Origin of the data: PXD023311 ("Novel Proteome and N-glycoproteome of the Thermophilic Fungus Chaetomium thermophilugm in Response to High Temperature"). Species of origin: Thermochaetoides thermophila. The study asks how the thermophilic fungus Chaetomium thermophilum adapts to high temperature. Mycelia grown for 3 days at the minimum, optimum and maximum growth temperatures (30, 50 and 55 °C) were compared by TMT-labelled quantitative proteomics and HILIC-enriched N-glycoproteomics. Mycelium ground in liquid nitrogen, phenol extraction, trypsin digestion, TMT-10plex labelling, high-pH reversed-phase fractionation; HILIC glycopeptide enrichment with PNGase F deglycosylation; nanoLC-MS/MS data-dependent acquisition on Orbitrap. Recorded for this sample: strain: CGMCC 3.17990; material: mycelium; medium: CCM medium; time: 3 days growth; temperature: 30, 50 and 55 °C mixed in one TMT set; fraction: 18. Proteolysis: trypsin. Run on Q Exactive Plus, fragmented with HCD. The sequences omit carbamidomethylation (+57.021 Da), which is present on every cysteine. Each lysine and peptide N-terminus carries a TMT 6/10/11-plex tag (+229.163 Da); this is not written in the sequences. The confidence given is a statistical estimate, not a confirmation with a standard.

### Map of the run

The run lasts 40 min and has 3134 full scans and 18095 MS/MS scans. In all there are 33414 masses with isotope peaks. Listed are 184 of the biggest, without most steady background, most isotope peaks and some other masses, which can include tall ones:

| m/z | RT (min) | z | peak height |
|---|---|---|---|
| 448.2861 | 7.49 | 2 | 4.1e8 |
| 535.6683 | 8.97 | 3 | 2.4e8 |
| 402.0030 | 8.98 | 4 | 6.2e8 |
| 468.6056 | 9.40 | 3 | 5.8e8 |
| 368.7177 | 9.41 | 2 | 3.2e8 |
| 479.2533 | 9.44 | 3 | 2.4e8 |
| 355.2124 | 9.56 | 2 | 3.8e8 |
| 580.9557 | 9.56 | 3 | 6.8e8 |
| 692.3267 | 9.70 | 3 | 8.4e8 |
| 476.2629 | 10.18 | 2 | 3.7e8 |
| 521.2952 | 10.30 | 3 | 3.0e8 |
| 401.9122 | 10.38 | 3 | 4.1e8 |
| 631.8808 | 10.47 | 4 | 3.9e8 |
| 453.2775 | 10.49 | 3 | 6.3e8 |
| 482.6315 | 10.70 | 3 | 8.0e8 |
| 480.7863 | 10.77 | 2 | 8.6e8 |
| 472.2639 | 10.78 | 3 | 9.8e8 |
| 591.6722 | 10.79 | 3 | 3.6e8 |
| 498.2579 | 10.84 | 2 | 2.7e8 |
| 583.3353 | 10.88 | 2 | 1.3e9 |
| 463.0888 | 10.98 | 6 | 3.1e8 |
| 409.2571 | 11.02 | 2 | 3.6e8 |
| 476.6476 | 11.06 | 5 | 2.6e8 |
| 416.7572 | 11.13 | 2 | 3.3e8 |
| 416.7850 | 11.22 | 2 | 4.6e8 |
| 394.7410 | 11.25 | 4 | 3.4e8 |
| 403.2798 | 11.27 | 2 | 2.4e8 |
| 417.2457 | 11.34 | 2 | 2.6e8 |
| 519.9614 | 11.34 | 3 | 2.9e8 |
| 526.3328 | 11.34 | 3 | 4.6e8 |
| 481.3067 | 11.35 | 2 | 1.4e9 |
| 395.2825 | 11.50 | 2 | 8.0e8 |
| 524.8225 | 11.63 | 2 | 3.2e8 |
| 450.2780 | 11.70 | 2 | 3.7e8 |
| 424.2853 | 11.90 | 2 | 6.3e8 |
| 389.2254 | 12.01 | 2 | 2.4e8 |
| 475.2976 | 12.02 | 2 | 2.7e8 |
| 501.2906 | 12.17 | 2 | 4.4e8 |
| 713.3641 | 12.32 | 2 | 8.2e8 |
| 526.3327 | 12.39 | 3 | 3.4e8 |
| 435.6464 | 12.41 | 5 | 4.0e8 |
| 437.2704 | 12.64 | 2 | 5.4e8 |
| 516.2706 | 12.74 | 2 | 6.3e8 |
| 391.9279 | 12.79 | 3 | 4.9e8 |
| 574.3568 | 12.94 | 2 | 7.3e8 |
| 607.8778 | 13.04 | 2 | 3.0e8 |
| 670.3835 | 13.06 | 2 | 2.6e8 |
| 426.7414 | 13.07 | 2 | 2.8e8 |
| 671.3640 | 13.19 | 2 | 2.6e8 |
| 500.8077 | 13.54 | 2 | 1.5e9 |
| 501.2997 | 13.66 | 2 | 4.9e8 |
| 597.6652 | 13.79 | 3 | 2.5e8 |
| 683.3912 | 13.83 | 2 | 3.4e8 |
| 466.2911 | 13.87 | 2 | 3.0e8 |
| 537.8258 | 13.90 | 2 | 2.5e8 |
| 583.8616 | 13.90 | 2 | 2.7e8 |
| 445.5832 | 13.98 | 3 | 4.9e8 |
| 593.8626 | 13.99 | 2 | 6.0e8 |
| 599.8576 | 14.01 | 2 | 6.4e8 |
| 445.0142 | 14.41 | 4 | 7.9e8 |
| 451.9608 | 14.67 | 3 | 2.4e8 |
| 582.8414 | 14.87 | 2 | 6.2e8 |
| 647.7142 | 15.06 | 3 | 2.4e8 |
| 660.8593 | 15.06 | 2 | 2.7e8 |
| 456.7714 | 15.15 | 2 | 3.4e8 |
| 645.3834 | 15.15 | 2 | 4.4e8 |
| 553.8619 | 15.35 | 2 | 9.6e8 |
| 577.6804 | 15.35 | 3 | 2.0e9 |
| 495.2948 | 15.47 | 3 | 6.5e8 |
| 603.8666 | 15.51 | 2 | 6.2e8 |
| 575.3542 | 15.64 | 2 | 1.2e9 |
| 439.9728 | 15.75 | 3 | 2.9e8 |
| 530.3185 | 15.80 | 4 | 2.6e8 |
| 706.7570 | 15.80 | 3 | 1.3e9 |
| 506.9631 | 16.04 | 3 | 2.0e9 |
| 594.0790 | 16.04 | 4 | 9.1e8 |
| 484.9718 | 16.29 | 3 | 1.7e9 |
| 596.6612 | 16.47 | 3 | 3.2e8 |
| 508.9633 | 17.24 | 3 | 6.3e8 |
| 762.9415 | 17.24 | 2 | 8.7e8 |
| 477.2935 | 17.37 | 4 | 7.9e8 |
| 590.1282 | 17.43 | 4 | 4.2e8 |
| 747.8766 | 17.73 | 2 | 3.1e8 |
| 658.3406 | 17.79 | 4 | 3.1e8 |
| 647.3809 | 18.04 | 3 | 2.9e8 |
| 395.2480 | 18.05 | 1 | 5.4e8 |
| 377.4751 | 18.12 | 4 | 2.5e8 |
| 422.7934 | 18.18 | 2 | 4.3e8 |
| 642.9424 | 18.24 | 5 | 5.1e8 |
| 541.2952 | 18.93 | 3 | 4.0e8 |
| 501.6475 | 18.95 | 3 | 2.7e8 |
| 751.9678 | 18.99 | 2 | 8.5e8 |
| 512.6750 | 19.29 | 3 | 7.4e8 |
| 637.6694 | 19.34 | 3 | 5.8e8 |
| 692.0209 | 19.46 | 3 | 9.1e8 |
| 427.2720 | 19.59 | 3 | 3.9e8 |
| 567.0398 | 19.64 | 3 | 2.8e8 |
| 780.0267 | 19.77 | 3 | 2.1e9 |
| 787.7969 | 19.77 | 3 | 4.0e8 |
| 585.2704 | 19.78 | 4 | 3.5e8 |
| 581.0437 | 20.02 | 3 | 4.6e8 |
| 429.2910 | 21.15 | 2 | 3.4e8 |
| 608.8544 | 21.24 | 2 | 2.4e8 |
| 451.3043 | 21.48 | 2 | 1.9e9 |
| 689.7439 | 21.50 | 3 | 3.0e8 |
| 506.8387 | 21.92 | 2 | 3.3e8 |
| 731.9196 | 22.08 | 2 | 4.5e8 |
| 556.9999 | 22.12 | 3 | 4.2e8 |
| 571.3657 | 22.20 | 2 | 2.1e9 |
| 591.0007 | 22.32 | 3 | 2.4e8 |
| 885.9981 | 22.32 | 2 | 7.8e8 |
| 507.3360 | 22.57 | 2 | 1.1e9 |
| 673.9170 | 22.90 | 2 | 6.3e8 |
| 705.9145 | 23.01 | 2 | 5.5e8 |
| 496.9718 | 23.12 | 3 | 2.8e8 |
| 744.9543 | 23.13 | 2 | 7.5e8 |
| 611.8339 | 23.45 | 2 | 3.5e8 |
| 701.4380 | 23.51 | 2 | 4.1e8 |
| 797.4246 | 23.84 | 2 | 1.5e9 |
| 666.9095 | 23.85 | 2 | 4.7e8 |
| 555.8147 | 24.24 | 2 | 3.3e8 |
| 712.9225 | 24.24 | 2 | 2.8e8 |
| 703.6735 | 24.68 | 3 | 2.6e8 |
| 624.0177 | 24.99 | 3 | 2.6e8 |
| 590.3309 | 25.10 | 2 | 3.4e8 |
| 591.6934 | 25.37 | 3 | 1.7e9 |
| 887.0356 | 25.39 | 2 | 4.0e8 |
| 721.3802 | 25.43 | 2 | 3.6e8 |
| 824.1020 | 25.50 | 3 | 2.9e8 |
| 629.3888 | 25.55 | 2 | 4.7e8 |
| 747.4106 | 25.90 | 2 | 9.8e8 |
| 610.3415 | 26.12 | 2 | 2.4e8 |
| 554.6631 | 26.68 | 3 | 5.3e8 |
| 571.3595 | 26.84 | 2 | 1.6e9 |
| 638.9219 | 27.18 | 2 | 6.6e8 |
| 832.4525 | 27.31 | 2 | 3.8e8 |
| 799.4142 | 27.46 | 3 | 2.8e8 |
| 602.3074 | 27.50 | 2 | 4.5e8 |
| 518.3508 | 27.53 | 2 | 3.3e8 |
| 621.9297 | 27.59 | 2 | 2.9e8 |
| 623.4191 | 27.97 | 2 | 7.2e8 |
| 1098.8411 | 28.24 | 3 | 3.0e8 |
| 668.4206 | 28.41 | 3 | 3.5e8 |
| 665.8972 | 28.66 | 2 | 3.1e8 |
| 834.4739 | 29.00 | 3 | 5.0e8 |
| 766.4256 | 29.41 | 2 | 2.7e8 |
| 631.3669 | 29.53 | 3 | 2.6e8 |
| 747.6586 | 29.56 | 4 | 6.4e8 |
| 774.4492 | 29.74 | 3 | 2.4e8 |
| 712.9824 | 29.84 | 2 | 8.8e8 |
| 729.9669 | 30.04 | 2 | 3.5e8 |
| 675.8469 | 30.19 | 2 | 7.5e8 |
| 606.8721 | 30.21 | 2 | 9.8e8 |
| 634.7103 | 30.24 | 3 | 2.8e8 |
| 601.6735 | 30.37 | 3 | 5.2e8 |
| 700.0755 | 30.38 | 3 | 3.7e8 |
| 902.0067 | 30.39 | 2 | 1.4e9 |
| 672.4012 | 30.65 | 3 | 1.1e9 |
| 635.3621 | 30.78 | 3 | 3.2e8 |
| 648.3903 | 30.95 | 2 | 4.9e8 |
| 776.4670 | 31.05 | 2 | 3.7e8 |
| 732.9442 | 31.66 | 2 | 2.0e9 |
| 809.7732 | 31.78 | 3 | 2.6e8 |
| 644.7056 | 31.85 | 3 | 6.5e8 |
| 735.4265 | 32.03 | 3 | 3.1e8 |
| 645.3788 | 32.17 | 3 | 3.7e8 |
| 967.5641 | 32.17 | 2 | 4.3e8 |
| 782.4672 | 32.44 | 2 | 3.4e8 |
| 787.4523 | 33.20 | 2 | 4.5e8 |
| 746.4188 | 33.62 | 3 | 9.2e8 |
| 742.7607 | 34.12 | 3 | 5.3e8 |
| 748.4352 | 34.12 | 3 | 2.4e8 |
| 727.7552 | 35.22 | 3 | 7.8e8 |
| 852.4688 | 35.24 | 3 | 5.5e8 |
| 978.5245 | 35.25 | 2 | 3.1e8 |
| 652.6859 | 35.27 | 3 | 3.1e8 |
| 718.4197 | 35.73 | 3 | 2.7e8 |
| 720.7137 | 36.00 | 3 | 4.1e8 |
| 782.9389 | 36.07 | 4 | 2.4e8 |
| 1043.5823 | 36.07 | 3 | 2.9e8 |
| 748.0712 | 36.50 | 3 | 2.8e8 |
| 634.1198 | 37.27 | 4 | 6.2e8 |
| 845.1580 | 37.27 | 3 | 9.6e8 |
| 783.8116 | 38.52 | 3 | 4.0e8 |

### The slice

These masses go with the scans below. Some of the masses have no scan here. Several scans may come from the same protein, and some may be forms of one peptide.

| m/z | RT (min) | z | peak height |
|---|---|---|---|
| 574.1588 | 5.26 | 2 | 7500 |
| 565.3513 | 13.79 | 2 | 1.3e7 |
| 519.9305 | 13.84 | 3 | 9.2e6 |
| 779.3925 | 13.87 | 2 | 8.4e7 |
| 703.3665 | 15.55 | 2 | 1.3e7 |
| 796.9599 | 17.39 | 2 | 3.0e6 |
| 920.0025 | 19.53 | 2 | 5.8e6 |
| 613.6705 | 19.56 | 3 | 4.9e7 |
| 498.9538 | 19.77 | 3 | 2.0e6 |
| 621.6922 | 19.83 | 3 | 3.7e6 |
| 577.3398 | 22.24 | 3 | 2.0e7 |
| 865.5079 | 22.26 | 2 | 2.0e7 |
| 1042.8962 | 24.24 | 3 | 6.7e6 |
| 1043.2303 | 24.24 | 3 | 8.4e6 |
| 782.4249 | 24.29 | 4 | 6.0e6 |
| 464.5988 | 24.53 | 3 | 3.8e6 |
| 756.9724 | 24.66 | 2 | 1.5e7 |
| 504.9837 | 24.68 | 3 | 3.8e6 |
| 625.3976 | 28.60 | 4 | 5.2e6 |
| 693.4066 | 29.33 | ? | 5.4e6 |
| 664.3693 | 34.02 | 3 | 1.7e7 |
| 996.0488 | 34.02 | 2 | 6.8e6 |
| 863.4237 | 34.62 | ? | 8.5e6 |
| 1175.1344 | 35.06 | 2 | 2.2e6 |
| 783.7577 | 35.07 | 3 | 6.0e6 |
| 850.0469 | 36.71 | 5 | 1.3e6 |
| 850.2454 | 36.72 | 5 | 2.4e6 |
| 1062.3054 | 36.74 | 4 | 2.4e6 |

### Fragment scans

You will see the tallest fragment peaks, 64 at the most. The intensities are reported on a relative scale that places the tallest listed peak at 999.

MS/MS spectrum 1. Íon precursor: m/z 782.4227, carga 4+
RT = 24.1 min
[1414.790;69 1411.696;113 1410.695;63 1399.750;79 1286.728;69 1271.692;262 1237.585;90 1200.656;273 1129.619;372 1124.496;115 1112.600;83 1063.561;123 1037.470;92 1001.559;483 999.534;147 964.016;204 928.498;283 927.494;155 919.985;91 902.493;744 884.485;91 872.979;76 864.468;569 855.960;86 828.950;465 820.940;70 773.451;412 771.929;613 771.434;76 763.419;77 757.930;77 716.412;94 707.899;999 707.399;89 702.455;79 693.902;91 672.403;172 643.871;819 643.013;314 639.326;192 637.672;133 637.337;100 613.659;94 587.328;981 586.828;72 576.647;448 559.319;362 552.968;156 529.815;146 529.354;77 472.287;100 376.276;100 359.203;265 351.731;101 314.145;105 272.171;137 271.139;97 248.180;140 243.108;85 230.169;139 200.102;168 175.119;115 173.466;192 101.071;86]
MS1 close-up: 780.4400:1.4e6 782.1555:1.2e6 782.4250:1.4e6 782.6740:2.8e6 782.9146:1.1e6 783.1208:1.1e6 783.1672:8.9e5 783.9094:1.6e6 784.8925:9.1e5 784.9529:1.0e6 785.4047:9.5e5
Suggested sequence: KDQLDDIQQNAQAAQVETLSISPR
Probability: 99%
Fragment matches: b8 2+ 707.899 | b6 2+ 587.328 | b7 2+ 643.871 | y8 902.493 | b9 2+ 771.929 | b11 2+ 864.468 | y9 1001.559 | b10 2+ 828.950 | y7 773.451 | y10 1129.619 | y5 559.319 | b12 2+ 928.498 | y11 1200.656 | y3 359.203 | y12 1271.692 | b13 2+ 964.016 | y6 672.403 | internal AQ 200.102 | b14 2+ 999.534 | b5 2+ 529.815 | intact tag 230.169 | y2 272.171 | b15 2+ 1063.561 | y1 175.119 | internal QNA 314.145 | b2 2+ 351.731 | y4 472.287 | internal AQA 271.139 | y8-H2O 884.485 | b12-NH3 2+ 919.985 | b11-NH3 2+ 855.960 | imm. Q 101.071 | internal QN 243.108 | y10-NH3 1112.600 | b2 702.455 | y13 1399.750 | b9-NH3 2+ 763.419 | b7 1286.728 | b8 1414.790

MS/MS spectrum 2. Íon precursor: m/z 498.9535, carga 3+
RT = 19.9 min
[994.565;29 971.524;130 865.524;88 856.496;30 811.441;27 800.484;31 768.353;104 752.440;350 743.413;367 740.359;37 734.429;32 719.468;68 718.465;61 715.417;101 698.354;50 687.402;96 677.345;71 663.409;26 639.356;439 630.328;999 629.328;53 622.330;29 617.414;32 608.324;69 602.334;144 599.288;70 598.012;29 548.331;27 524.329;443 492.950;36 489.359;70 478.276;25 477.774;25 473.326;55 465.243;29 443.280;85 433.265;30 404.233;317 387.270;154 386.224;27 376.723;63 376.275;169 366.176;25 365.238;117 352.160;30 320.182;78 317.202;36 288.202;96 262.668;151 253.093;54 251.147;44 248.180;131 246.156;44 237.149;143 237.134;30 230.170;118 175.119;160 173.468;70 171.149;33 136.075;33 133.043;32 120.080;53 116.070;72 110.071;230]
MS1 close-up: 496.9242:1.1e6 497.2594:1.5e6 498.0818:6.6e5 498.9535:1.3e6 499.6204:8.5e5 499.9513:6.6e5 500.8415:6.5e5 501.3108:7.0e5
Suggested sequence: SSPEILDHVIR
Probability: 99%
Fragment matches: b4 630.328 | y4 524.329 | y5 639.356 | b5 743.413 | y6 752.440 | b2 404.233 | imm. H 110.071 | y1 175.119 | y3 387.270 | y4 2+ 262.668 | a4 602.334 | b7 971.524 | intact tag 230.170 | a5 715.417 | y2 288.202 | y7 865.524 | y5 2+ 320.182 | y6 2+ 376.723 | internal DH 253.093 | b1 317.202 | p-H2O 3+ 492.950 | y6-H2O 734.429 | b6 856.496 | y7 2+ 433.265 | internal HV 237.134 | internal DHV 352.160 | y5-NH3 622.330 | internal LDHV 465.243 | y8 994.565 | b2-H2O 386.224 | internal LDH 366.176

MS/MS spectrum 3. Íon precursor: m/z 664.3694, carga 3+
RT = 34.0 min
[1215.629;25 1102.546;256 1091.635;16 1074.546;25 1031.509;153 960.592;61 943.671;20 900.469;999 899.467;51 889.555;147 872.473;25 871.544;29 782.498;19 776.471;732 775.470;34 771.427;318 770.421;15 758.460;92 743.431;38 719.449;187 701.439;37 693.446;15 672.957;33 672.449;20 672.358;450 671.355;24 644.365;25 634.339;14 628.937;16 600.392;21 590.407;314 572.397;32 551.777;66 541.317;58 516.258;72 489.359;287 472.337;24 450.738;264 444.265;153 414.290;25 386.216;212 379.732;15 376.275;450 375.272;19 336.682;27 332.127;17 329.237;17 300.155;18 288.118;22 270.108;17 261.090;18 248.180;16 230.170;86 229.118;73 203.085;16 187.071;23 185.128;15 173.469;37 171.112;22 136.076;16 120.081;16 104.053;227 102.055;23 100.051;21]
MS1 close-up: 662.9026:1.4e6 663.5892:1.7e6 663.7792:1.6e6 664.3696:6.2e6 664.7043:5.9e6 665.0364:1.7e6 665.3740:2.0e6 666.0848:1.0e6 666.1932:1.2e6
Suggested sequence: VDPMVEMALGETLK
Probability: 99%
Fragment matches: b6 900.469 | y5 776.471 | y1 376.275 | b4 672.358 | b5 771.427 | y3 590.407 | y2 489.359 | b8 1102.546 | imm. M 104.053 | y4 719.449 | b7 1031.509 | b2 444.265 | y6 889.555 | y5-H2O 758.460 | intact tag 230.170 | internal VE 229.118 | y7 960.592 | b3 541.317 | a5 743.431 | y4-H2O 701.439 | y3-H2O 572.397 | y6-H2O 871.544 | a4 644.365 | a6 872.473 | b9 1215.629 | a8 1074.546 | y2-NH3 472.337 | internal GE 187.071 | imm. E 102.055 | internal LG 171.112 | internal GET 288.118 | internal LGE 300.155 | internal EM 261.090 | internal GET-H2O 270.108 | b1 329.237 | internal EMA 332.127 | internal MA 203.085 | y8 1091.635 | y5-H2O 2+ 379.732 | internal AL 185.128

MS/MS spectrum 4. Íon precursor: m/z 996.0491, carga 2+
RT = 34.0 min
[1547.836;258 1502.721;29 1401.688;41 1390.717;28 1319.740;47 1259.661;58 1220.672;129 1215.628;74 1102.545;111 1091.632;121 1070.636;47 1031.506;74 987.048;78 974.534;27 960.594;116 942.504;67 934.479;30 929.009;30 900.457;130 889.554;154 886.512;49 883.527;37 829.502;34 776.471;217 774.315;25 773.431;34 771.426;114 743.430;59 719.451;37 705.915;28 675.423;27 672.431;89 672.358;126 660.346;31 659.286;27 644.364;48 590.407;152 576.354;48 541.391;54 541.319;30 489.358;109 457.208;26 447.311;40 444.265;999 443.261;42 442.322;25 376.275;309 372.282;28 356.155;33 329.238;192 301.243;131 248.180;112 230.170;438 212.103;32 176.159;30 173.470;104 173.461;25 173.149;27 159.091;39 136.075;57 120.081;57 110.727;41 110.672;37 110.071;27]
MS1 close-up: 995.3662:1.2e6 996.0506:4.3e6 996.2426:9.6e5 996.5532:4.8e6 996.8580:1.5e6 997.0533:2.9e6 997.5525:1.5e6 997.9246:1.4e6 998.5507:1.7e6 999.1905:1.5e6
Same neutral mass as scan 3, in a different charge state and at about the same time. The peaks in common include that scan's y1, y2, y3, y4, y5, y6, y7 and y8.
Suggested sequence: VDPMVEMALGETLK
Probability: 99%
Fragment matches: b2 444.265 | intact tag 230.170 | y1 376.275 | y12 1547.836 | y5 776.471 | b1 329.238 | y6 889.554 | y3 590.407 | a1 301.243 | y9 1220.672 | b4 672.358 | y8 1091.632 | y7 960.594 | b5 771.426 | b8 1102.545 | y2 489.358 | p-H2O 2+ 987.048 | b7 1031.506 | b9 1215.628 | a5 743.430 | a4 644.364 | y10 1319.740 | b11 1401.688 | y4 719.451 | b3 541.319 | internal PMVEMA 659.286 | internal PMVE 457.208

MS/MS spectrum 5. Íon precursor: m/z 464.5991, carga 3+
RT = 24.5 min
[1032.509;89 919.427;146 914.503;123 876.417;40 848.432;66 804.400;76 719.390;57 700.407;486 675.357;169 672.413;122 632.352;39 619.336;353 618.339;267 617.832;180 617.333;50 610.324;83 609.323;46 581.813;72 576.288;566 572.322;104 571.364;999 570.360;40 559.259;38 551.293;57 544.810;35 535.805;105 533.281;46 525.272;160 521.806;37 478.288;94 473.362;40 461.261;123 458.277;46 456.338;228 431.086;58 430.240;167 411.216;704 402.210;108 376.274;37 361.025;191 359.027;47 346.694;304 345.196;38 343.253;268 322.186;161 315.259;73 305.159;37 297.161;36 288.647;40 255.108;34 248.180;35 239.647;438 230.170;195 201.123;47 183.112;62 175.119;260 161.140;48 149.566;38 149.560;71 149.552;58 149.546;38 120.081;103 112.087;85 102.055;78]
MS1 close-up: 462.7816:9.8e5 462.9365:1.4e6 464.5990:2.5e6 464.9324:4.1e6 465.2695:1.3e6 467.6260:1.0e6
Suggested sequence: LLDEVDRFR
Probability: 99%
Fragment matches: b3 571.364 | y6 2+ 411.216 | y4-NH3 576.288 | b4 700.407 | y3 2+ 239.647 | y5 2+ 346.694 | b1 343.253 | y1 175.119 | b2 456.338 | intact tag 230.170 | y5-NH3 675.357 | y2 322.186 | y8 2+ 525.272 | y7-NH3 919.427 | y3-NH3 461.261 | b6 914.503 | a4 672.413 | y6-H2O 2+ 402.210 | b7 2+ 535.805 | imm. F 120.081 | y3 478.288 | y8-NH3 1032.509 | imm. R-NH3 112.087 | imm. E 102.055 | y6-NH3 804.400 | a1 315.259 | y4-NH3 2+ 288.647 | y2-NH3 305.159 | y4 2+ 297.161

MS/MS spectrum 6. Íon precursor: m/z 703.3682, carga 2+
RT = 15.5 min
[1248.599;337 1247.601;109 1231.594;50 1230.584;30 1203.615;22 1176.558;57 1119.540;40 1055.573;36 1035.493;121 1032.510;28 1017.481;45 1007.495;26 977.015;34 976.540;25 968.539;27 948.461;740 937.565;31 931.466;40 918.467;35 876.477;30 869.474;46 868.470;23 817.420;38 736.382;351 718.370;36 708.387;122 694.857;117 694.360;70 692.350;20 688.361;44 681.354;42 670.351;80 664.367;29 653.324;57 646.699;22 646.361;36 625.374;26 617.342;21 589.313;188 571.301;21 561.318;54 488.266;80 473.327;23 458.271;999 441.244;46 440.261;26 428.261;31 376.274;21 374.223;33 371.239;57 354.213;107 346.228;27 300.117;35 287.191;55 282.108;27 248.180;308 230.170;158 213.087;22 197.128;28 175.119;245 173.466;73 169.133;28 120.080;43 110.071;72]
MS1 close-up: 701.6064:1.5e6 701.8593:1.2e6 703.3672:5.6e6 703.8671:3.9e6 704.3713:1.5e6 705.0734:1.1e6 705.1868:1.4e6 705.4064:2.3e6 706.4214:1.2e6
Suggested sequence: GSNTFPDSPVR
Probability: 99%
Fragment matches: y4 458.271 | b7 948.461 | b5 736.382 | y1 175.119 | b4 589.313 | intact tag 230.170 | a5 708.387 | b8 1035.493 | p-NH3 2+ 694.857 | y3-NH3 354.213 | b3 488.266 | y6 670.351 | p-H2O 2+ 694.360 | y3 371.239 | y6-NH3 653.324 | b1 287.191 | a4 561.318 | y4-NH3 441.244 | b8-H2O 1017.481 | imm. F 120.080 | y10 1119.540 | y7 817.420 | b5-H2O 718.370 | y8 918.467 | internal PDS 300.117 | b2 374.223 | internal PV-CO 169.133 | y9 1032.510 | internal PV 197.128 | internal PDS-H2O 282.108 | a2 346.228 | y4-H2O 440.261 | a8 1007.495 | internal PD 213.087 | b4-H2O 571.301

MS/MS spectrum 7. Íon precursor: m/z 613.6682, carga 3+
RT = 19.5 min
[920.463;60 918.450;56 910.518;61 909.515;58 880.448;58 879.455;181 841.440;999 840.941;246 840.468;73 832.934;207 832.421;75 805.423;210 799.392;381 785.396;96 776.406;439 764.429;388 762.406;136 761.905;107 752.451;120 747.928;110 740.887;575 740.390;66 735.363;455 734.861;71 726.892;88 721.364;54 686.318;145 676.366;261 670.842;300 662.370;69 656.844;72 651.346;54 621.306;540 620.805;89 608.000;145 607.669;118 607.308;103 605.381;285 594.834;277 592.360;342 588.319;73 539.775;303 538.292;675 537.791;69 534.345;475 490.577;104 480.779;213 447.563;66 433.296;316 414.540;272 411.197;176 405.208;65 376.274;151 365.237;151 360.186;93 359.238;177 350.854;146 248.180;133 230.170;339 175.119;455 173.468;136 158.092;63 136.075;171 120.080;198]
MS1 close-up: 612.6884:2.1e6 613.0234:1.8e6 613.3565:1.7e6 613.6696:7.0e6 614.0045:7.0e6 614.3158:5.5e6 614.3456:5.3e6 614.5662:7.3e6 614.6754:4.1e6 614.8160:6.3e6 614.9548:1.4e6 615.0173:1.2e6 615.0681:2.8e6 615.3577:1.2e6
Suggested sequence: SGNKDDLYEALR
Probability: 99%
Fragment matches: b6 2+ 538.292 | b9 2+ 740.887 | y1 175.119 | b10 2+ 776.406 | y6 764.429 | intact tag 230.170 | b7 2+ 594.834 | b8 2+ 676.366 | b5 2+ 480.779 | y7 879.455 | y3 359.238 | imm. Y 136.075 | p-NH3 3+ 608.000 | y11 2+ M+1 762.406 | p-H2O 3+ 607.669 | y11 2+ 761.905 | internal KDD 588.319 | y1-NH3 158.092 | y5 651.346

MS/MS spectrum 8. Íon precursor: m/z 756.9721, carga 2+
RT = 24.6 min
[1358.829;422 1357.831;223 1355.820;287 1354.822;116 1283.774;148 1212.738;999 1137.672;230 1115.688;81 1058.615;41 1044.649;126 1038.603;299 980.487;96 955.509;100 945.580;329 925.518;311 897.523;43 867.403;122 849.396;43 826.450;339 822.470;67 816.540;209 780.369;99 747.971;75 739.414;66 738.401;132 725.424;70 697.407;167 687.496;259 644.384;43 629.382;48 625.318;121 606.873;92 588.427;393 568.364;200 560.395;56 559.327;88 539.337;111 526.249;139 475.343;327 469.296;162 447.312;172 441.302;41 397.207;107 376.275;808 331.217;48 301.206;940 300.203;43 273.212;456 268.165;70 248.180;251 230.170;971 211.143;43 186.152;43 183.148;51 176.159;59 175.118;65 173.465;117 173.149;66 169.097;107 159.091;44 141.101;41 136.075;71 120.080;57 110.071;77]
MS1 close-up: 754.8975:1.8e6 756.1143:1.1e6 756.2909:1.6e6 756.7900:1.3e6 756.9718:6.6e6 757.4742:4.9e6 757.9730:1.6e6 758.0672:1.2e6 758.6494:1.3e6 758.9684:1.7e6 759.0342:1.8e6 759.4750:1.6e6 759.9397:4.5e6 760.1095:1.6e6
Suggested sequence: APAVEEVLVK
Probability: 99%
Fragment matches: y9 1212.738 | intact tag 230.170 | b1 301.206 | y1 376.275 | a1 273.212 | y3 588.427 | b6 826.450 | y6 945.580 | y2 475.343 | b7 925.518 | b8 1038.603 | y4 687.496 | b9 1137.672 | y5 816.540 | b4 568.364 | b5 697.407 | b3 469.296 | internal PAVEE 526.249 | y7 1044.649 | internal PAVEEV 625.318 | internal PAVE 397.207 | internal PA 169.097 | y9 2+ 606.873 | y8 1115.688 | p-H2O 2+ 747.971 | internal PAV 268.165 | a7 897.523 | a3 441.302 | internal PA-CO 141.101

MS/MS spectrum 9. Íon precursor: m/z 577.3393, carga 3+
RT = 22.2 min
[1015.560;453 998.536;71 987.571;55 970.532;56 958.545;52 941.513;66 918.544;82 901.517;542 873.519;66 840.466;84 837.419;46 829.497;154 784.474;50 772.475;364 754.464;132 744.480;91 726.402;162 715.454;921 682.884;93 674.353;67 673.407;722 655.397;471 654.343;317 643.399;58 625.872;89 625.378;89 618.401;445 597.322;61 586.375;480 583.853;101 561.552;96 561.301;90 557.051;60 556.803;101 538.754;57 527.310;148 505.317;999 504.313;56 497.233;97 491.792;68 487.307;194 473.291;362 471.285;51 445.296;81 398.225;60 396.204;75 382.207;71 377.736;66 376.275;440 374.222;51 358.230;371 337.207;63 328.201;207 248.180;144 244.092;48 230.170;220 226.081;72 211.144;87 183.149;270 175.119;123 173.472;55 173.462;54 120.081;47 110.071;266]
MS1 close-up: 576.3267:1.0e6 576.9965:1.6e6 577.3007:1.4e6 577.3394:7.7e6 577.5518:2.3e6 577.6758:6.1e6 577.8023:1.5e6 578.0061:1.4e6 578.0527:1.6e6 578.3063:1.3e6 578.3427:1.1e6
Suggested sequence: SGVISVENPIEK
Probability: 99%
Fragment matches: y2 505.317 | y4 715.454 | b5 673.407 | b7 901.517 | b4 586.375 | b5-H2O 655.397 | b8 1015.560 | y3 618.401 | y1 376.275 | y4 2+ 358.230 | b6 772.475 | b3 473.291 | internal PI-CO 183.149 | intact tag 230.170 | y2-H2O 487.307 | y5 829.497 | b6-H2O 754.464 | a6 744.480 | internal PI 211.144 | a3 445.296 | internal EN-H2O 226.081 | b8-NH3 998.536 | a7 873.519 | y6-NH3 941.513 | a8 987.571 | y6 958.545 | b2 374.222 | internal EN 244.092

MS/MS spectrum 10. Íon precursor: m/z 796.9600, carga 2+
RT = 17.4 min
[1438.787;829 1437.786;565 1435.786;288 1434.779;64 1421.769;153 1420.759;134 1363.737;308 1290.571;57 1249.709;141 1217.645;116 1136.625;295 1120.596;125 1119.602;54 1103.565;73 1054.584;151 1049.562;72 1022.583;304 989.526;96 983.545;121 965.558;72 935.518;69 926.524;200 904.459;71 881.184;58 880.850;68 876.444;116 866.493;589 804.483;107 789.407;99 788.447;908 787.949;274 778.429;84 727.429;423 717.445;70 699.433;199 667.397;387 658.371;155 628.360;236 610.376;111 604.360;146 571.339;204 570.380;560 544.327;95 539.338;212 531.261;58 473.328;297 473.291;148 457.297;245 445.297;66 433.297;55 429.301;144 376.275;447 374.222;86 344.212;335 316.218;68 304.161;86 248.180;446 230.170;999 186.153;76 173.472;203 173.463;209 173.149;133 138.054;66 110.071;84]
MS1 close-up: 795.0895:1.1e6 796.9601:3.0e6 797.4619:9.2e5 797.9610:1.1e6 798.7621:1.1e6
Suggested sequence: NLNGVAQGAYK
Probability: 99%
Fragment matches: intact tag 230.170 | p-NH3 2+ 788.447 | y6 866.493 | y1 376.275 | b5 727.429 | y4 667.397 | b1 344.212 | y8 1022.583 | y9 1136.625 | p-H2O 2+ 787.949 | b2 457.297 | b4 628.360 | y2 539.338 | b3 571.339 | b7 926.524 | a5 699.433 | b9 1054.584 | a2 429.301 | y10 1249.709 | b8 983.545 | b10 1217.645 | y3 610.376 | y5-NH3 778.429 | y7 965.558 | a1 316.218 | y9-NH3 1119.602

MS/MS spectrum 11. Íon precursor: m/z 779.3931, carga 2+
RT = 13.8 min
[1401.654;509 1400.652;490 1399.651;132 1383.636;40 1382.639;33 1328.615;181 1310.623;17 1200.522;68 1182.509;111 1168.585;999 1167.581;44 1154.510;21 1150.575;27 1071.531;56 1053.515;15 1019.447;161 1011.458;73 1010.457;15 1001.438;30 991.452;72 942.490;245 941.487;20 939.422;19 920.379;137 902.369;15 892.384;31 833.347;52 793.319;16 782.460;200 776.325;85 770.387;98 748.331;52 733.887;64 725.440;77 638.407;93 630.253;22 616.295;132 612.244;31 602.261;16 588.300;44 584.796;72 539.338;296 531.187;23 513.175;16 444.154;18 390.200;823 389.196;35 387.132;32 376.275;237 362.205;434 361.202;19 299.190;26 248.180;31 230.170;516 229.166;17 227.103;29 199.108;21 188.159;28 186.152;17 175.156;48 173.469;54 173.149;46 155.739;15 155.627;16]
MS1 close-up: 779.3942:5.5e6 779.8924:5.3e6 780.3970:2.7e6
Suggested sequence: CPECGSVYK
Probability: 99%
Fragment matches: y8 1168.585 | b1 390.200 | intact tag 230.170 | a1 362.205 | y2 539.338 | y6 942.490 | y1 376.275 | y5 782.460 | b7 1019.447 | b6 920.379 | b3 616.295 | b8 1182.509 | p-H2O 2+ 770.387 | y3 638.407 | b4 776.325 | y4 725.440 | y8 2+ 584.796 | a7 991.452 | y7 1071.531 | a4 748.331 | b5 833.347 | a3 588.300 | internal PEC 387.132 | a6 892.384 | b7-H2O 1001.438 | internal PE 227.103 | y8-H2O 1150.575 | internal PECGS 531.187 | internal PECGSV 630.253 | a8 1154.510 | internal PE-CO 199.108 | internal PECG 444.154 | b6-H2O 902.369 | y7-H2O 1053.515

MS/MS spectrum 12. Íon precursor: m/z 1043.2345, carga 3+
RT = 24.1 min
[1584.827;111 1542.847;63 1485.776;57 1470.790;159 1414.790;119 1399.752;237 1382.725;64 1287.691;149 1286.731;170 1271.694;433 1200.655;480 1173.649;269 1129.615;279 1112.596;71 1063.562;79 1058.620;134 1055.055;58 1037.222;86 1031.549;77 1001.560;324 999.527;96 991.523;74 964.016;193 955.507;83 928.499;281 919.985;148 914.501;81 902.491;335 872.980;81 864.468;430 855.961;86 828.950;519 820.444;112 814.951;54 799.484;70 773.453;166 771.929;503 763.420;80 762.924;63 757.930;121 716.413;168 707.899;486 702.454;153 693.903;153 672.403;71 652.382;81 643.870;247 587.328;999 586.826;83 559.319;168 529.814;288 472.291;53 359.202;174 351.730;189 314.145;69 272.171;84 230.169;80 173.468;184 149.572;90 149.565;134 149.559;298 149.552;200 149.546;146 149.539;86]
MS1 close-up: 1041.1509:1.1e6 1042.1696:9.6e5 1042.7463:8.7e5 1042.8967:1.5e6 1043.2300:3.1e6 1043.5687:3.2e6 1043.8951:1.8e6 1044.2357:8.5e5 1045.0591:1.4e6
Suggested sequence: KDQLDDIQQNAQAAQVETLSISPR with an M+1 precursor
Probability: 99%
Fragment matches: b6 2+ 587.328 | b10 2+ 828.950 | b9 2+ 771.929 | b8 2+ 707.899 | y11 1200.655 | y12 1271.694 | b11 2+ 864.468 | y8 902.491 | y9 1001.560 | b5 2+ 529.814 | b12 2+ 928.499 | y10 1129.615 | b6 1173.649 | b7 2+ 643.870 | y13 1399.752 | b13 2+ 964.016 | b2 2+ 351.730 | y3 359.202 | b7 1286.731 | y5 559.319 | y7 773.453 | y14 1470.790 | b2 702.454 | b12-NH3 2+ 919.985 | b5 1058.620 | b8 1414.790 | b10-NH3 2+ 820.444 | y15 1584.827 | b14 2+ 999.527 | p-NH3 3+ 1037.222 | b11-NH3 2+ 855.961 | y2 272.171 | b13-NH3 2+ 955.507 | b9-NH3 2+ 763.420 | intact tag 230.169 | b15 2+ 1063.562 | y6 672.403 | y10-NH3 1112.596 | internal QNA 314.145 | y13-NH3 1382.725 | b9-H2O 2+ 762.924 | b9 1542.847 | b15-NH3 2+ 1055.055 | y4 472.291

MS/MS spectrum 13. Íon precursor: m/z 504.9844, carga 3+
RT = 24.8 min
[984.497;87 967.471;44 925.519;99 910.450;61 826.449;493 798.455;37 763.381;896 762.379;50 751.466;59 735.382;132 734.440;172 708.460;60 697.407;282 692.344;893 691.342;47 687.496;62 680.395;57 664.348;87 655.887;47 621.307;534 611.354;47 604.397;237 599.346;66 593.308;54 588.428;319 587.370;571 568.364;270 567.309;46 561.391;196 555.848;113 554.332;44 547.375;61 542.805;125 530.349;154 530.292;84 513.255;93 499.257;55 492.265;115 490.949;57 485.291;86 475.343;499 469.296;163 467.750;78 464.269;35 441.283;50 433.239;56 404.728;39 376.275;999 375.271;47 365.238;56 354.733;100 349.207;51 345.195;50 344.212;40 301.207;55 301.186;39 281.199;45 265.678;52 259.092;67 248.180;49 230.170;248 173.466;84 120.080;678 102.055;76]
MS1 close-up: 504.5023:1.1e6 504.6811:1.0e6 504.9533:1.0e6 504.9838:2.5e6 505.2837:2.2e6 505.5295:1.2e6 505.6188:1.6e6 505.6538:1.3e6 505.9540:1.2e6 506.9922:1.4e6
The same neutral mass as scan 8, at another charge and at about the same time. Recurring here: that scan's b4, b5, b6, b7, y1, y2, y3 and y4.
Suggested sequence: APAVEEVLVK
Probability: 99%
Fragment matches: y1 376.275 | y2 475.343 | b6 826.449 | y3 588.428 | b5 697.407 | b4 568.364 | intact tag 230.170 | b3 469.296 | b7 925.519 | imm. E 102.055 | y4 687.496 | b1 301.207 | a6 798.455

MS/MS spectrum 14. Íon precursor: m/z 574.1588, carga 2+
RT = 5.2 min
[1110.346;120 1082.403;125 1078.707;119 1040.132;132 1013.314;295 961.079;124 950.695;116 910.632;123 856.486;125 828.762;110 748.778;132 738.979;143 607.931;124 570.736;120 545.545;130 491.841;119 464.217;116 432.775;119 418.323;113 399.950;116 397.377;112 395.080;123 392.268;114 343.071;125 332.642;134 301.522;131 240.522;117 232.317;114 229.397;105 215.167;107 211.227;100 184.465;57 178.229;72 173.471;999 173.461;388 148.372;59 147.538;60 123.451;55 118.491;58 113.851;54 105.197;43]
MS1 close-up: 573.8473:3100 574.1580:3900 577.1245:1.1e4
Suggested sequence: unassigned

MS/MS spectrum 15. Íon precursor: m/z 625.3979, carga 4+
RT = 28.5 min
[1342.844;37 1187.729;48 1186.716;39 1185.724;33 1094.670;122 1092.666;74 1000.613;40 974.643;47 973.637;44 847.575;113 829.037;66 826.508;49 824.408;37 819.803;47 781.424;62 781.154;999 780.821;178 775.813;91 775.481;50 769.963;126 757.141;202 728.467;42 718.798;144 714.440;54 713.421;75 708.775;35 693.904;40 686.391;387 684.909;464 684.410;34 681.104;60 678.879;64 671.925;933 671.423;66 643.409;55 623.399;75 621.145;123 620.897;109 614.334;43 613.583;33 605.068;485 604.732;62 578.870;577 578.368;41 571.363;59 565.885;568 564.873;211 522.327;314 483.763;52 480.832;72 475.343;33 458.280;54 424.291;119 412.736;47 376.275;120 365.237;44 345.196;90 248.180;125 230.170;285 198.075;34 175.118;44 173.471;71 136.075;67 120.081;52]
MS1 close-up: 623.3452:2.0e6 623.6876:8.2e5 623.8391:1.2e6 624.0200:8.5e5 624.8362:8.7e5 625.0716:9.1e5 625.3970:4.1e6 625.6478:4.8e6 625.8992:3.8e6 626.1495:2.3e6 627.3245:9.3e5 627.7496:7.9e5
Suggested sequence: DLLDKIPDGLIGGKK
Probability: 99%
Fragment matches: y9 2+ 671.925 | b6 2+ 578.870 | y7 2+ 565.885 | y11 3+ 605.068 | b8 2+ 684.909 | b4 686.391 | b5 2+ 522.327 | intact tag 230.170 | y14 3+ 718.798 | b10 2+ 769.963 | p-NH3 4+ 621.145 | y1 376.275 | y4 2+ 424.291 | y4 847.575 | p-H2O 4+ 620.897 | b1 345.196 | b9 2+ 713.421 | y8 2+ 623.399 | y5 2+ 480.832 | y13 3+ 681.104 | b3 571.363 | y12 3+ 643.409 | b2 458.280 | b11 2+ 826.508 | y10 2+ 728.467 | y9 1342.844

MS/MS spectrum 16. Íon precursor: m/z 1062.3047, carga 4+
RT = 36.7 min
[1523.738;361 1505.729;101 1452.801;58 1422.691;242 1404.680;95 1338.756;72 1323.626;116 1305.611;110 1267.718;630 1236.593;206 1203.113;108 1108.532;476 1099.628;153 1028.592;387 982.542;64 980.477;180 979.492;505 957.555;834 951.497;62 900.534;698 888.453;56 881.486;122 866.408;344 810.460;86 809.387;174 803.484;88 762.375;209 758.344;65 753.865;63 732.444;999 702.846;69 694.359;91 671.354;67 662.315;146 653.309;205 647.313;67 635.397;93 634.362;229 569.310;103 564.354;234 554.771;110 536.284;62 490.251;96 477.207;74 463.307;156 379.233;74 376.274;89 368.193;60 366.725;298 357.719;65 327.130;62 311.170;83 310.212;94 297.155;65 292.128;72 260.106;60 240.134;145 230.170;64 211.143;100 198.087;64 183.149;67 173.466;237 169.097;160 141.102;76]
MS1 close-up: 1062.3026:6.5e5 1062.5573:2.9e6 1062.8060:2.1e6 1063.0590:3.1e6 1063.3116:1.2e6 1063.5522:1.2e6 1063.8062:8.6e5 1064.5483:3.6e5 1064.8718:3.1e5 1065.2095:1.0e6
Suggested sequence: VYSDDGLEQSVTPLVCVLQAVYQNAPAAAGPAPATSK
Probability: 99%
Fragment matches: y5 732.444 | y8 957.555 | y7 900.534 | y12 1267.718 | b7 979.492 | b8 1108.532 | y9 1028.592 | b12 1523.738 | b6 866.408 | y5 2+ 366.725 | b11 1422.691 | y3 564.354 | y12 2+ 634.362 | b9 1236.593 | b5 809.387 | internal AP 169.097 | y2 463.307 | y10 1099.628 | internal APA 240.134 | b10 1323.626 | b10-H2O 1305.611 | internal PLVCV 569.310 | b12-H2O 1505.729 | internal PL 211.143 | b11-H2O 1404.680 | internal PLV 310.212 | y4 635.397 | b4 694.359 | y1 376.274 | y6 803.484 | internal APAA 311.170 | internal AP-CO 141.102 | internal YQNA 477.207 | internal YQ 292.128 | y13 1338.756 | internal PL-CO 183.149 | y5-H2O 2+ 357.719 | internal AAGP 297.155 | intact tag 230.170 | a7 951.497 | internal PAAAG 368.193 | internal VC 260.106 | y14 1452.801

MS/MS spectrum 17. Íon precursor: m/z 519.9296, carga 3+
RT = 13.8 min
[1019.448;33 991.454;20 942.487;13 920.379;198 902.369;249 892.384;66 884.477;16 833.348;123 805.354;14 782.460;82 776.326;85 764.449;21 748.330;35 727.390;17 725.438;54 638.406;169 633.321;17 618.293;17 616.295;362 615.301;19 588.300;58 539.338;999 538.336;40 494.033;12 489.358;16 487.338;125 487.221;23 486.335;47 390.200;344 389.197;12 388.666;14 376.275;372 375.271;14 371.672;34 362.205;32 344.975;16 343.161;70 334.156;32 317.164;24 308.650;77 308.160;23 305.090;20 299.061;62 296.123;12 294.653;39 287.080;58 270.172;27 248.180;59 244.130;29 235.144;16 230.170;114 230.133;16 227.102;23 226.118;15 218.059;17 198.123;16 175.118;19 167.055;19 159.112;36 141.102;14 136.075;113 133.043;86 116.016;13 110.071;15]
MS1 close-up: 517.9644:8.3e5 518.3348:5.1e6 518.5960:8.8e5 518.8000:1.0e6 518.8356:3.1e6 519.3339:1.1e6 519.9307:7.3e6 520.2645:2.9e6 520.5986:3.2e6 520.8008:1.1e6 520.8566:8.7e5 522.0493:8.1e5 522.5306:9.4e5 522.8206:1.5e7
The same neutral mass as scan 11, at another charge and at about the same time. The peaks in common include scan 11's b6, b7, y1, y2, y3, y4, y5 and y6.
Suggested sequence: CPECGSVYK
Probability: 99%
Fragment matches: y2 539.338 | y1 376.275 | b3 616.295 | b1 390.200 | b6-H2O 902.369 | b6 920.379 | y3 638.406 | b5 833.348 | intact tag 230.170 | imm. Y 136.075 | imm. C(cam) 133.043 | b4 776.326 | y5 782.460 | a6 892.384 | internal CGS-H2O 287.080 | a3 588.300 | y4 725.438 | a4 748.330 | b7 1019.448 | a1 362.205 | internal GSV 244.130 | y2 2+ 270.172 | internal PE 227.102 | y5-H2O 764.449 | a7 991.454 | internal CGS 305.090 | internal CG 218.059 | internal GSV-H2O 226.118 | a5 805.354 | y6 942.487

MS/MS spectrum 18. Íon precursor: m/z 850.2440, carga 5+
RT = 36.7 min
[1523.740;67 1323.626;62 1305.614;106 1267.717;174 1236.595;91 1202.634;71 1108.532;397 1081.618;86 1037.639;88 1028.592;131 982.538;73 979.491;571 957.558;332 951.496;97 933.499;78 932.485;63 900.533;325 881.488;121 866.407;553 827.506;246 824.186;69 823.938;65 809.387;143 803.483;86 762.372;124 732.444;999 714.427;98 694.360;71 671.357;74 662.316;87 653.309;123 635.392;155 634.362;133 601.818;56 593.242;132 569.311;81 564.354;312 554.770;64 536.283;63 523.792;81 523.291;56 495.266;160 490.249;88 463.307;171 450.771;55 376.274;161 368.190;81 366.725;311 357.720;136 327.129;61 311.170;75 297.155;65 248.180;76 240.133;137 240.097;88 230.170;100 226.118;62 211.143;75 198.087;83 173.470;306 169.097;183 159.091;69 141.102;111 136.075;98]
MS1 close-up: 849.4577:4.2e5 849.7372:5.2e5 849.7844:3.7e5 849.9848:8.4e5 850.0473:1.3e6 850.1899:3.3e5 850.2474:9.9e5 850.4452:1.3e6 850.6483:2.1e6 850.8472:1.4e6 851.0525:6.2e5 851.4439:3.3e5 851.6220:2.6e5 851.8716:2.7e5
Suggested sequence: VYSDDGLEQSVTPLVCVLQAVYQNAPAAAGPAPATSK with an M+1 precursor
Probability: 40%
Other contenders: VYSDDGLEQSVTPLVCVLQAVYQN[Deamidated]APAAAGPAPATSK, probability 35%; VYSDDGLEQSVTPLVCVLQAVYQ[Deamidated]NAPAAAGPAPATSK, probability 10%; VYSDDGLEQSVTPLVCVLQ[Deamidated]AVYQNAPAAAGPAPATSK, probability 10%
Fragment matches under the best match: y5 732.444 | b7 979.491 | b6 866.407 | b8 1108.532 | y8 957.558 | y7 900.533 | y3 564.354 | y5 2+ 366.725 | internal AP 169.097 | y12 1267.717 | y2 463.307 | y1 376.274 | y4 635.392 | b5 809.387 | internal APA 240.133 | y5-H2O 2+ 357.720 | y12 2+ 634.362 | y9 1028.592 | internal AP-CO 141.102 | b10-H2O 1305.614 | intact tag 230.170 | y5-H2O 714.427 | imm. Y 136.075 | a7 951.496 | b9 1236.595 | y10-H2O 1081.618 | y6 803.483 | internal PAAAG 368.190 | internal PLVCV 569.311 | internal APAA 311.170 | internal PL 211.143 | b4 694.360 | b12 1523.740 | internal AAGP 297.155 | internal AGP 226.118 | b10 1323.626 | y7 2+ 450.771

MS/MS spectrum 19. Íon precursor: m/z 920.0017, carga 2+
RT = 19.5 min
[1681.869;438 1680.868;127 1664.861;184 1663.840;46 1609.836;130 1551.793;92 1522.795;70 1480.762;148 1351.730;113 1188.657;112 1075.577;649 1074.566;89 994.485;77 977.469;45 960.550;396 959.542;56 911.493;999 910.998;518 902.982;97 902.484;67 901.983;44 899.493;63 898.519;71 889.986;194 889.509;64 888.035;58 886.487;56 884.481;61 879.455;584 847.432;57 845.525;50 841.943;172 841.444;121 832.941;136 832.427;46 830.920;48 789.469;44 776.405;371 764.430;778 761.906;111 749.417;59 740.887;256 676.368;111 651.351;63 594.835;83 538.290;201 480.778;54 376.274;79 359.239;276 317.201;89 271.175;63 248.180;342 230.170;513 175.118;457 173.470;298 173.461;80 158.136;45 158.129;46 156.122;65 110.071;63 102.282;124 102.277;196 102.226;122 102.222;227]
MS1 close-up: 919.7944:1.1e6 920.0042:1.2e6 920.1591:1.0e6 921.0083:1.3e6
Same neutral mass as scan 7, in a different charge state and at about the same time. Shared peaks include scan 7's b9 2+, b10 2+, y1, y3, y5, y6, y7 and y11 2+.
Suggested sequence: SGNKDDLYEALR
Probability: 99%
Fragment matches: p-NH3 2+ 911.493 | y6 764.430 | b6 1075.577 | y7 879.455 | p-H2O 2+ 910.998 | intact tag 230.170 | y1 175.118 | b5 960.550 | b10 2+ 776.405 | y3 359.239 | b9 2+ 740.887 | b6 2+ 538.290 | b11 1664.861 | b9 1480.762 | b11 2+ 832.941 | b8 1351.730 | b7 1188.657 | y11 2+ 761.906 | b8 2+ 676.368 | b10 1551.793 | b1 317.201 | b7 2+ 594.835 | y8 994.485 | y11 1522.795 | y2-NH3 271.175 | y5 651.351 | b4 845.525 | y8-NH3 977.469

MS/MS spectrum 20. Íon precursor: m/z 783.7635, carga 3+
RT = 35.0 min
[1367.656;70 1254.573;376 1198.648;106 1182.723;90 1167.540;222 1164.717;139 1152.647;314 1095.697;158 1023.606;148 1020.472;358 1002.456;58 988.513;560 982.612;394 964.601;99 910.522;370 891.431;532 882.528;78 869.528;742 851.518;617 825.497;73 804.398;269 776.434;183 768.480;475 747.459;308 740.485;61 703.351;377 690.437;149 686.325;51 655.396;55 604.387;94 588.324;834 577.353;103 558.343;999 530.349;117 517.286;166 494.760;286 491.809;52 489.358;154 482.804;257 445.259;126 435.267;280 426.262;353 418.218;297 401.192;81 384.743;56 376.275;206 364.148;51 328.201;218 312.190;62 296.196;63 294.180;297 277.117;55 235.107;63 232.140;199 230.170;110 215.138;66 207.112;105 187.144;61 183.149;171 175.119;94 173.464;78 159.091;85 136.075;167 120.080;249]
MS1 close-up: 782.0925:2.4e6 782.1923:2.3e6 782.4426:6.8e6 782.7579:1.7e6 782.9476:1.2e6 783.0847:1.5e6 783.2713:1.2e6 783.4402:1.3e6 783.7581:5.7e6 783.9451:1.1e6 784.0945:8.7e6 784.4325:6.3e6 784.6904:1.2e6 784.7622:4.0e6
Suggested sequence: TNLPITLLSFESTN[Deamidated]AVWGR
Probability: 90%
Fragment matches: b3 558.343 | y5 588.324 | b6 869.528 | b6-H2O 851.518 | y8 891.431 | b5 768.480 | b7 982.612 | y6 703.351 | y11 1254.573 | y9 1020.472 | internal PIT-H2O 294.180 | y3 418.218 | y7 804.398 | imm. F 120.080 | y10 1167.540 | y2 232.140 | y4 517.286 | b8 1095.697 | b9-H2O 1164.717 | b2 445.259 | a3 530.349 | intact tag 230.170 | internal SF-CO 207.112 | b7-H2O 964.601 | y1 175.119 | b9 1182.723 | imm. W 159.091 | y3-NH3 401.192 | y12 1367.656 | internal IT 215.138 | internal SF 235.107 | internal PIT 312.190 | a5 740.485 | internal IT-CO 187.144 | y9-H2O 1002.456 | b4 655.396 | internal FE 277.117 | internal SFE 364.148 | y6-NH3 686.325

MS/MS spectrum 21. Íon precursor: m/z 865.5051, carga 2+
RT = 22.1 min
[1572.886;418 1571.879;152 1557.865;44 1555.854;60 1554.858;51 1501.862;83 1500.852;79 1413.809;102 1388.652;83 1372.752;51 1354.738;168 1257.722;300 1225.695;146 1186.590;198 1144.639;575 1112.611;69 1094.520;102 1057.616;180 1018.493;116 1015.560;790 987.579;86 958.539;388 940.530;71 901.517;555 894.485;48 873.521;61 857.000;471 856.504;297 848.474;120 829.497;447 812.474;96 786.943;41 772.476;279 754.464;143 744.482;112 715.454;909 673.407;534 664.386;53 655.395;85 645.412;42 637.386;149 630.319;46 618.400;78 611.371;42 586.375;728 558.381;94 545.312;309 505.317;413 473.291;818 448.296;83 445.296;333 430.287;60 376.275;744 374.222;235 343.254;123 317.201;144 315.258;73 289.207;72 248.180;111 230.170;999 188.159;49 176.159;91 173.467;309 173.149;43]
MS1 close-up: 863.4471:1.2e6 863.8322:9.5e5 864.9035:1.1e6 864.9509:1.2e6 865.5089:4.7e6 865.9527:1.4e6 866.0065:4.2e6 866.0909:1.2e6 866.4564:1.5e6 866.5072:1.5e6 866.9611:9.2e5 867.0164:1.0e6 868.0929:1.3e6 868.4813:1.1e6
Same neutral mass as scan 9, at another charge and at about the same time. Recurring here: that scan's b7, b8, y1, y2, y3, y4, y5 and y6.
Suggested sequence: SGVISVENPIEK
Probability: 99%
Fragment matches: intact tag 230.170 | y4 715.454 | b3 473.291 | b8 1015.560 | y1 376.275 | b4 586.375 | y8 1144.639 | b7 901.517 | b5 673.407 | p-NH3 2+ 857.000 | y5 829.497 | y2 505.317 | y6 958.539 | a3 445.296 | y9 1257.722 | p-H2O 2+ 856.504 | b6 772.476 | b2 374.222 | y7 1057.616 | b11 1354.738 | b10 1225.695 | b1 317.201 | b6-H2O 754.464 | a6 744.482 | y11 1413.809 | y5-NH3 812.474 | a4 558.381 | b5-H2O 655.395 | y3 618.400 | a1 289.207 | y6-H2O 940.530 | b9 1112.611 | a7 873.521 | a5 645.412

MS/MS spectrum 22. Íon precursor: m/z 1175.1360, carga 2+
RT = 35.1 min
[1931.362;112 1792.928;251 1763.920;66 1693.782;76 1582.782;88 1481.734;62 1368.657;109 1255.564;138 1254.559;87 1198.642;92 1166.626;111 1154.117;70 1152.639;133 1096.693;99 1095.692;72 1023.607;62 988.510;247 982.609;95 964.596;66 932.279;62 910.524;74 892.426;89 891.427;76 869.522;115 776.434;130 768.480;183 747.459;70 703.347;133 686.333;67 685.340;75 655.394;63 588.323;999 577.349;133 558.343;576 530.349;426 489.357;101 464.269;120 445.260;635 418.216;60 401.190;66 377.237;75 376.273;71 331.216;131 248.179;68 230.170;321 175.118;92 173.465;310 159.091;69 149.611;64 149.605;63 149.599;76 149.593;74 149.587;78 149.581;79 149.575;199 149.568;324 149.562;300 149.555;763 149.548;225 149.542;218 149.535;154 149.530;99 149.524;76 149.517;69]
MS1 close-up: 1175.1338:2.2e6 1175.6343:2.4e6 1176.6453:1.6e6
The same neutral mass as scan 20, in a different charge state and at about the same time. Shared peaks include that scan's b7, b8, y1, y3, y5, y6, y8 and y11.
Suggested sequence: TNLPITLLSFESTN[Deamidated]AVWGR
Probability: 99%
Fragment matches: y5 588.323 | b2 445.260 | b3 558.343 | a3 530.349 | intact tag 230.170 | b5 768.480 | y6 703.347 | b1 331.216 | b6 869.522 | p-NH3 2+ 1166.626 | b8 M+1 1096.693 | b7 982.609 | y1 175.118 | y11 1254.559 | y8 891.427 | b8 1095.692 | imm. W 159.091 | y3-NH3 401.190 | b7-H2O 964.596 | b4 655.394 | y3 418.216

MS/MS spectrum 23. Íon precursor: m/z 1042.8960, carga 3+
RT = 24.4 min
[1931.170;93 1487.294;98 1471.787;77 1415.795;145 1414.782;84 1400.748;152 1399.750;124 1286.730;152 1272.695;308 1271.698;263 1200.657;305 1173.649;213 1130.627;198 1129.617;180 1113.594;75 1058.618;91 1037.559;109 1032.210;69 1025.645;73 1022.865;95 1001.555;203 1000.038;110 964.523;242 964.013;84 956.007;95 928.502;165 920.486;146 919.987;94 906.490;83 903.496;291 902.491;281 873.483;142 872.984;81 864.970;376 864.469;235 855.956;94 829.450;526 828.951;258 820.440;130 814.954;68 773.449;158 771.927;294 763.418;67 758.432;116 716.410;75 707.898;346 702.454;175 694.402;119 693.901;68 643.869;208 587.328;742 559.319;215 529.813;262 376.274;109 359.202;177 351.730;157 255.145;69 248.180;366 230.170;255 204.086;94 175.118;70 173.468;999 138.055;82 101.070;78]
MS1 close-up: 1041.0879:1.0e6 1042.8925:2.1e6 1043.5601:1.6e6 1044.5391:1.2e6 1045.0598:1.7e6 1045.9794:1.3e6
The same neutral mass as scan 1, in a different charge state and at about the same time. Shared peaks include that scan's y5, y7, y8, y9, y10, y11, y12 and y13.
Suggested sequence: KDQLDDIQQNAQAAQVETLSISPR
Probability: 99%
Fragment matches: b6 2+ 587.328 | b11 2+ M+1 864.970 | b8 2+ 707.898 | y12 M+1 1272.695 | y11 1200.657 | b9 2+ 771.927 | y8 M+1 903.496 | y8 902.491 | y12 1271.698 | b5 2+ 529.813 | b10 2+ 828.951 | intact tag 230.170 | b11 2+ 864.469 | y5 559.319 | b6 1173.649 | b7 2+ 643.869 | y9 1001.555 | y10 M+1 1130.627 | y10 1129.617 | y3 359.202 | b2 702.454 | b12 2+ 928.502 | y7 773.449 | b2 2+ 351.730 | y13 M+1 1400.748 | b7 1286.730 | b12-NH3 2+ M+1 920.486 | b10-NH3 2+ 820.440 | y13 1399.750 | b11-NH3 2+ 855.956 | b12-NH3 2+ 919.987 | b5 1058.618 | b8 1414.782 | b13 2+ 964.013 | imm. Q 101.070 | y1 175.118 | y2-NH3 255.145 | b9-NH3 2+ 763.418

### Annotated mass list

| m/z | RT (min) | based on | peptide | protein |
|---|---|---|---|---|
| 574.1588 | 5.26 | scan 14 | unassigned | - |
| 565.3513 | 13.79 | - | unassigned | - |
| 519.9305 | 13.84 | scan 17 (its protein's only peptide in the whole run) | CPECGSVYK | Cytochrome c oxidase subunit 4, mitochondrial (G0SFW7) (rests on one peptide) |
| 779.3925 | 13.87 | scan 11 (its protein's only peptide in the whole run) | CPECGSVYK | Cytochrome c oxidase subunit 4, mitochondrial (G0SFW7) (rests on one peptide) |
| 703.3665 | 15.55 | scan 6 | GSNTFPDSPVR | Guanine nucleotide exchange factor synembryn-like protein (G0SCZ0) |
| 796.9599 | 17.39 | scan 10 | NLNGVAQGAYK | amidase (G0SD75) |
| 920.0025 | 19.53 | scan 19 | SGNKDDLYEALR | Uncharacterized protein (G0SF23) |
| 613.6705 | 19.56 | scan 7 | SGNKDDLYEALR | Uncharacterized protein (G0SF23) |
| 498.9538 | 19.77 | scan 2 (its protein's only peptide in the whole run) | SSPEILDHVIR | Sm domain-containing protein (G0S5H2) (rests on one peptide) |
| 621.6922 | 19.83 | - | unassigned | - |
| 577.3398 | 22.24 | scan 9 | SGVISVENPIEK | Guanine nucleotide exchange factor synembryn-like protein (G0SCZ0) |
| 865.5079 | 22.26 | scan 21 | SGVISVENPIEK | Guanine nucleotide exchange factor synembryn-like protein (G0SCZ0) |
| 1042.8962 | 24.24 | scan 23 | KDQLDDIQQNAQAAQVETLSISPR | Uncharacterized protein (G0SF23) |
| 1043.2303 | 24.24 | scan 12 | KDQLDDIQQNAQAAQVETLSISPR with an M+1 precursor | Uncharacterized protein (G0SF23) |
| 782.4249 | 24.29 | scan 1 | KDQLDDIQQNAQAAQVETLSISPR | Uncharacterized protein (G0SF23) |
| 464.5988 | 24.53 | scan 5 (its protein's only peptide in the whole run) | LLDEVDRFR | ethanolamine kinase (G0S0G1) (rests on one peptide) |
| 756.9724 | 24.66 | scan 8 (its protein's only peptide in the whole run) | APAVEEVLVK | glutaminase (G0S7W0) (rests on one peptide) |
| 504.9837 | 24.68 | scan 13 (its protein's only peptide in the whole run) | APAVEEVLVK | glutaminase (G0S7W0) (rests on one peptide) |
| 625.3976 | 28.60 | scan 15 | DLLDKIPDGLIGGKK | Uncharacterized protein (G0SF23) |
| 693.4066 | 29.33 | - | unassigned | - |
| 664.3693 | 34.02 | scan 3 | VDPMVEMALGETLK | Guanine nucleotide exchange factor synembryn-like protein (G0SCZ0) |
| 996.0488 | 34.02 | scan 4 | VDPMVEMALGETLK | Guanine nucleotide exchange factor synembryn-like protein (G0SCZ0) |
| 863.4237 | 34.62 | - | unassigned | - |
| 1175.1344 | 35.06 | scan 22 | TNLPITLLSFESTN[Deamidated]AVWGR | amidase (G0SD75) |
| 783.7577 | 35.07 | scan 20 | TNLPITLLSFESTN[Deamidated]AVWGR | amidase (G0SD75) |
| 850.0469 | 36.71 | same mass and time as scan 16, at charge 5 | VYSDDGLEQSVTPLVCVLQAVYQNAPAAAGPAPATSK | Guanine nucleotide exchange factor synembryn-like protein (G0SCZ0) |
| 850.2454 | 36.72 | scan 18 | VYSDDGLEQSVTPLVCVLQAVYQNAPAAAGPAPATSK with an M+1 precursor (uncertain) | Guanine nucleotide exchange factor synembryn-like protein (G0SCZ0) |
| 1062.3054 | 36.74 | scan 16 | VYSDDGLEQSVTPLVCVLQAVYQNAPAAAGPAPATSK | Guanine nucleotide exchange factor synembryn-like protein (G0SCZ0) |

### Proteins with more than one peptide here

- Scans 1, 7, 12, 15, 19 and 23: 3 peptides of Uncharacterized protein (CTHT_0060540, G0SF23, Chaetomium thermophilum). These scans cover residues 207-218 and 319-356 of its 799 residues.
- Scans 3, 4, 6, 9, 16, 18 and 21: 4 peptides of Guanine nucleotide exchange factor synembryn-like protein (CTHT_0058870, G0SCZ0, Chaetomium thermophilum). These scans cover residues 144-157, 247-294 and 434-445 of its 463 residues.
- Scans 10, 20 and 22: 2 peptides of amidase (CTHT_0059210, G0SD75, Chaetomium thermophilum). These scans cover residues 161-179 and 500-510 of its 561 residues.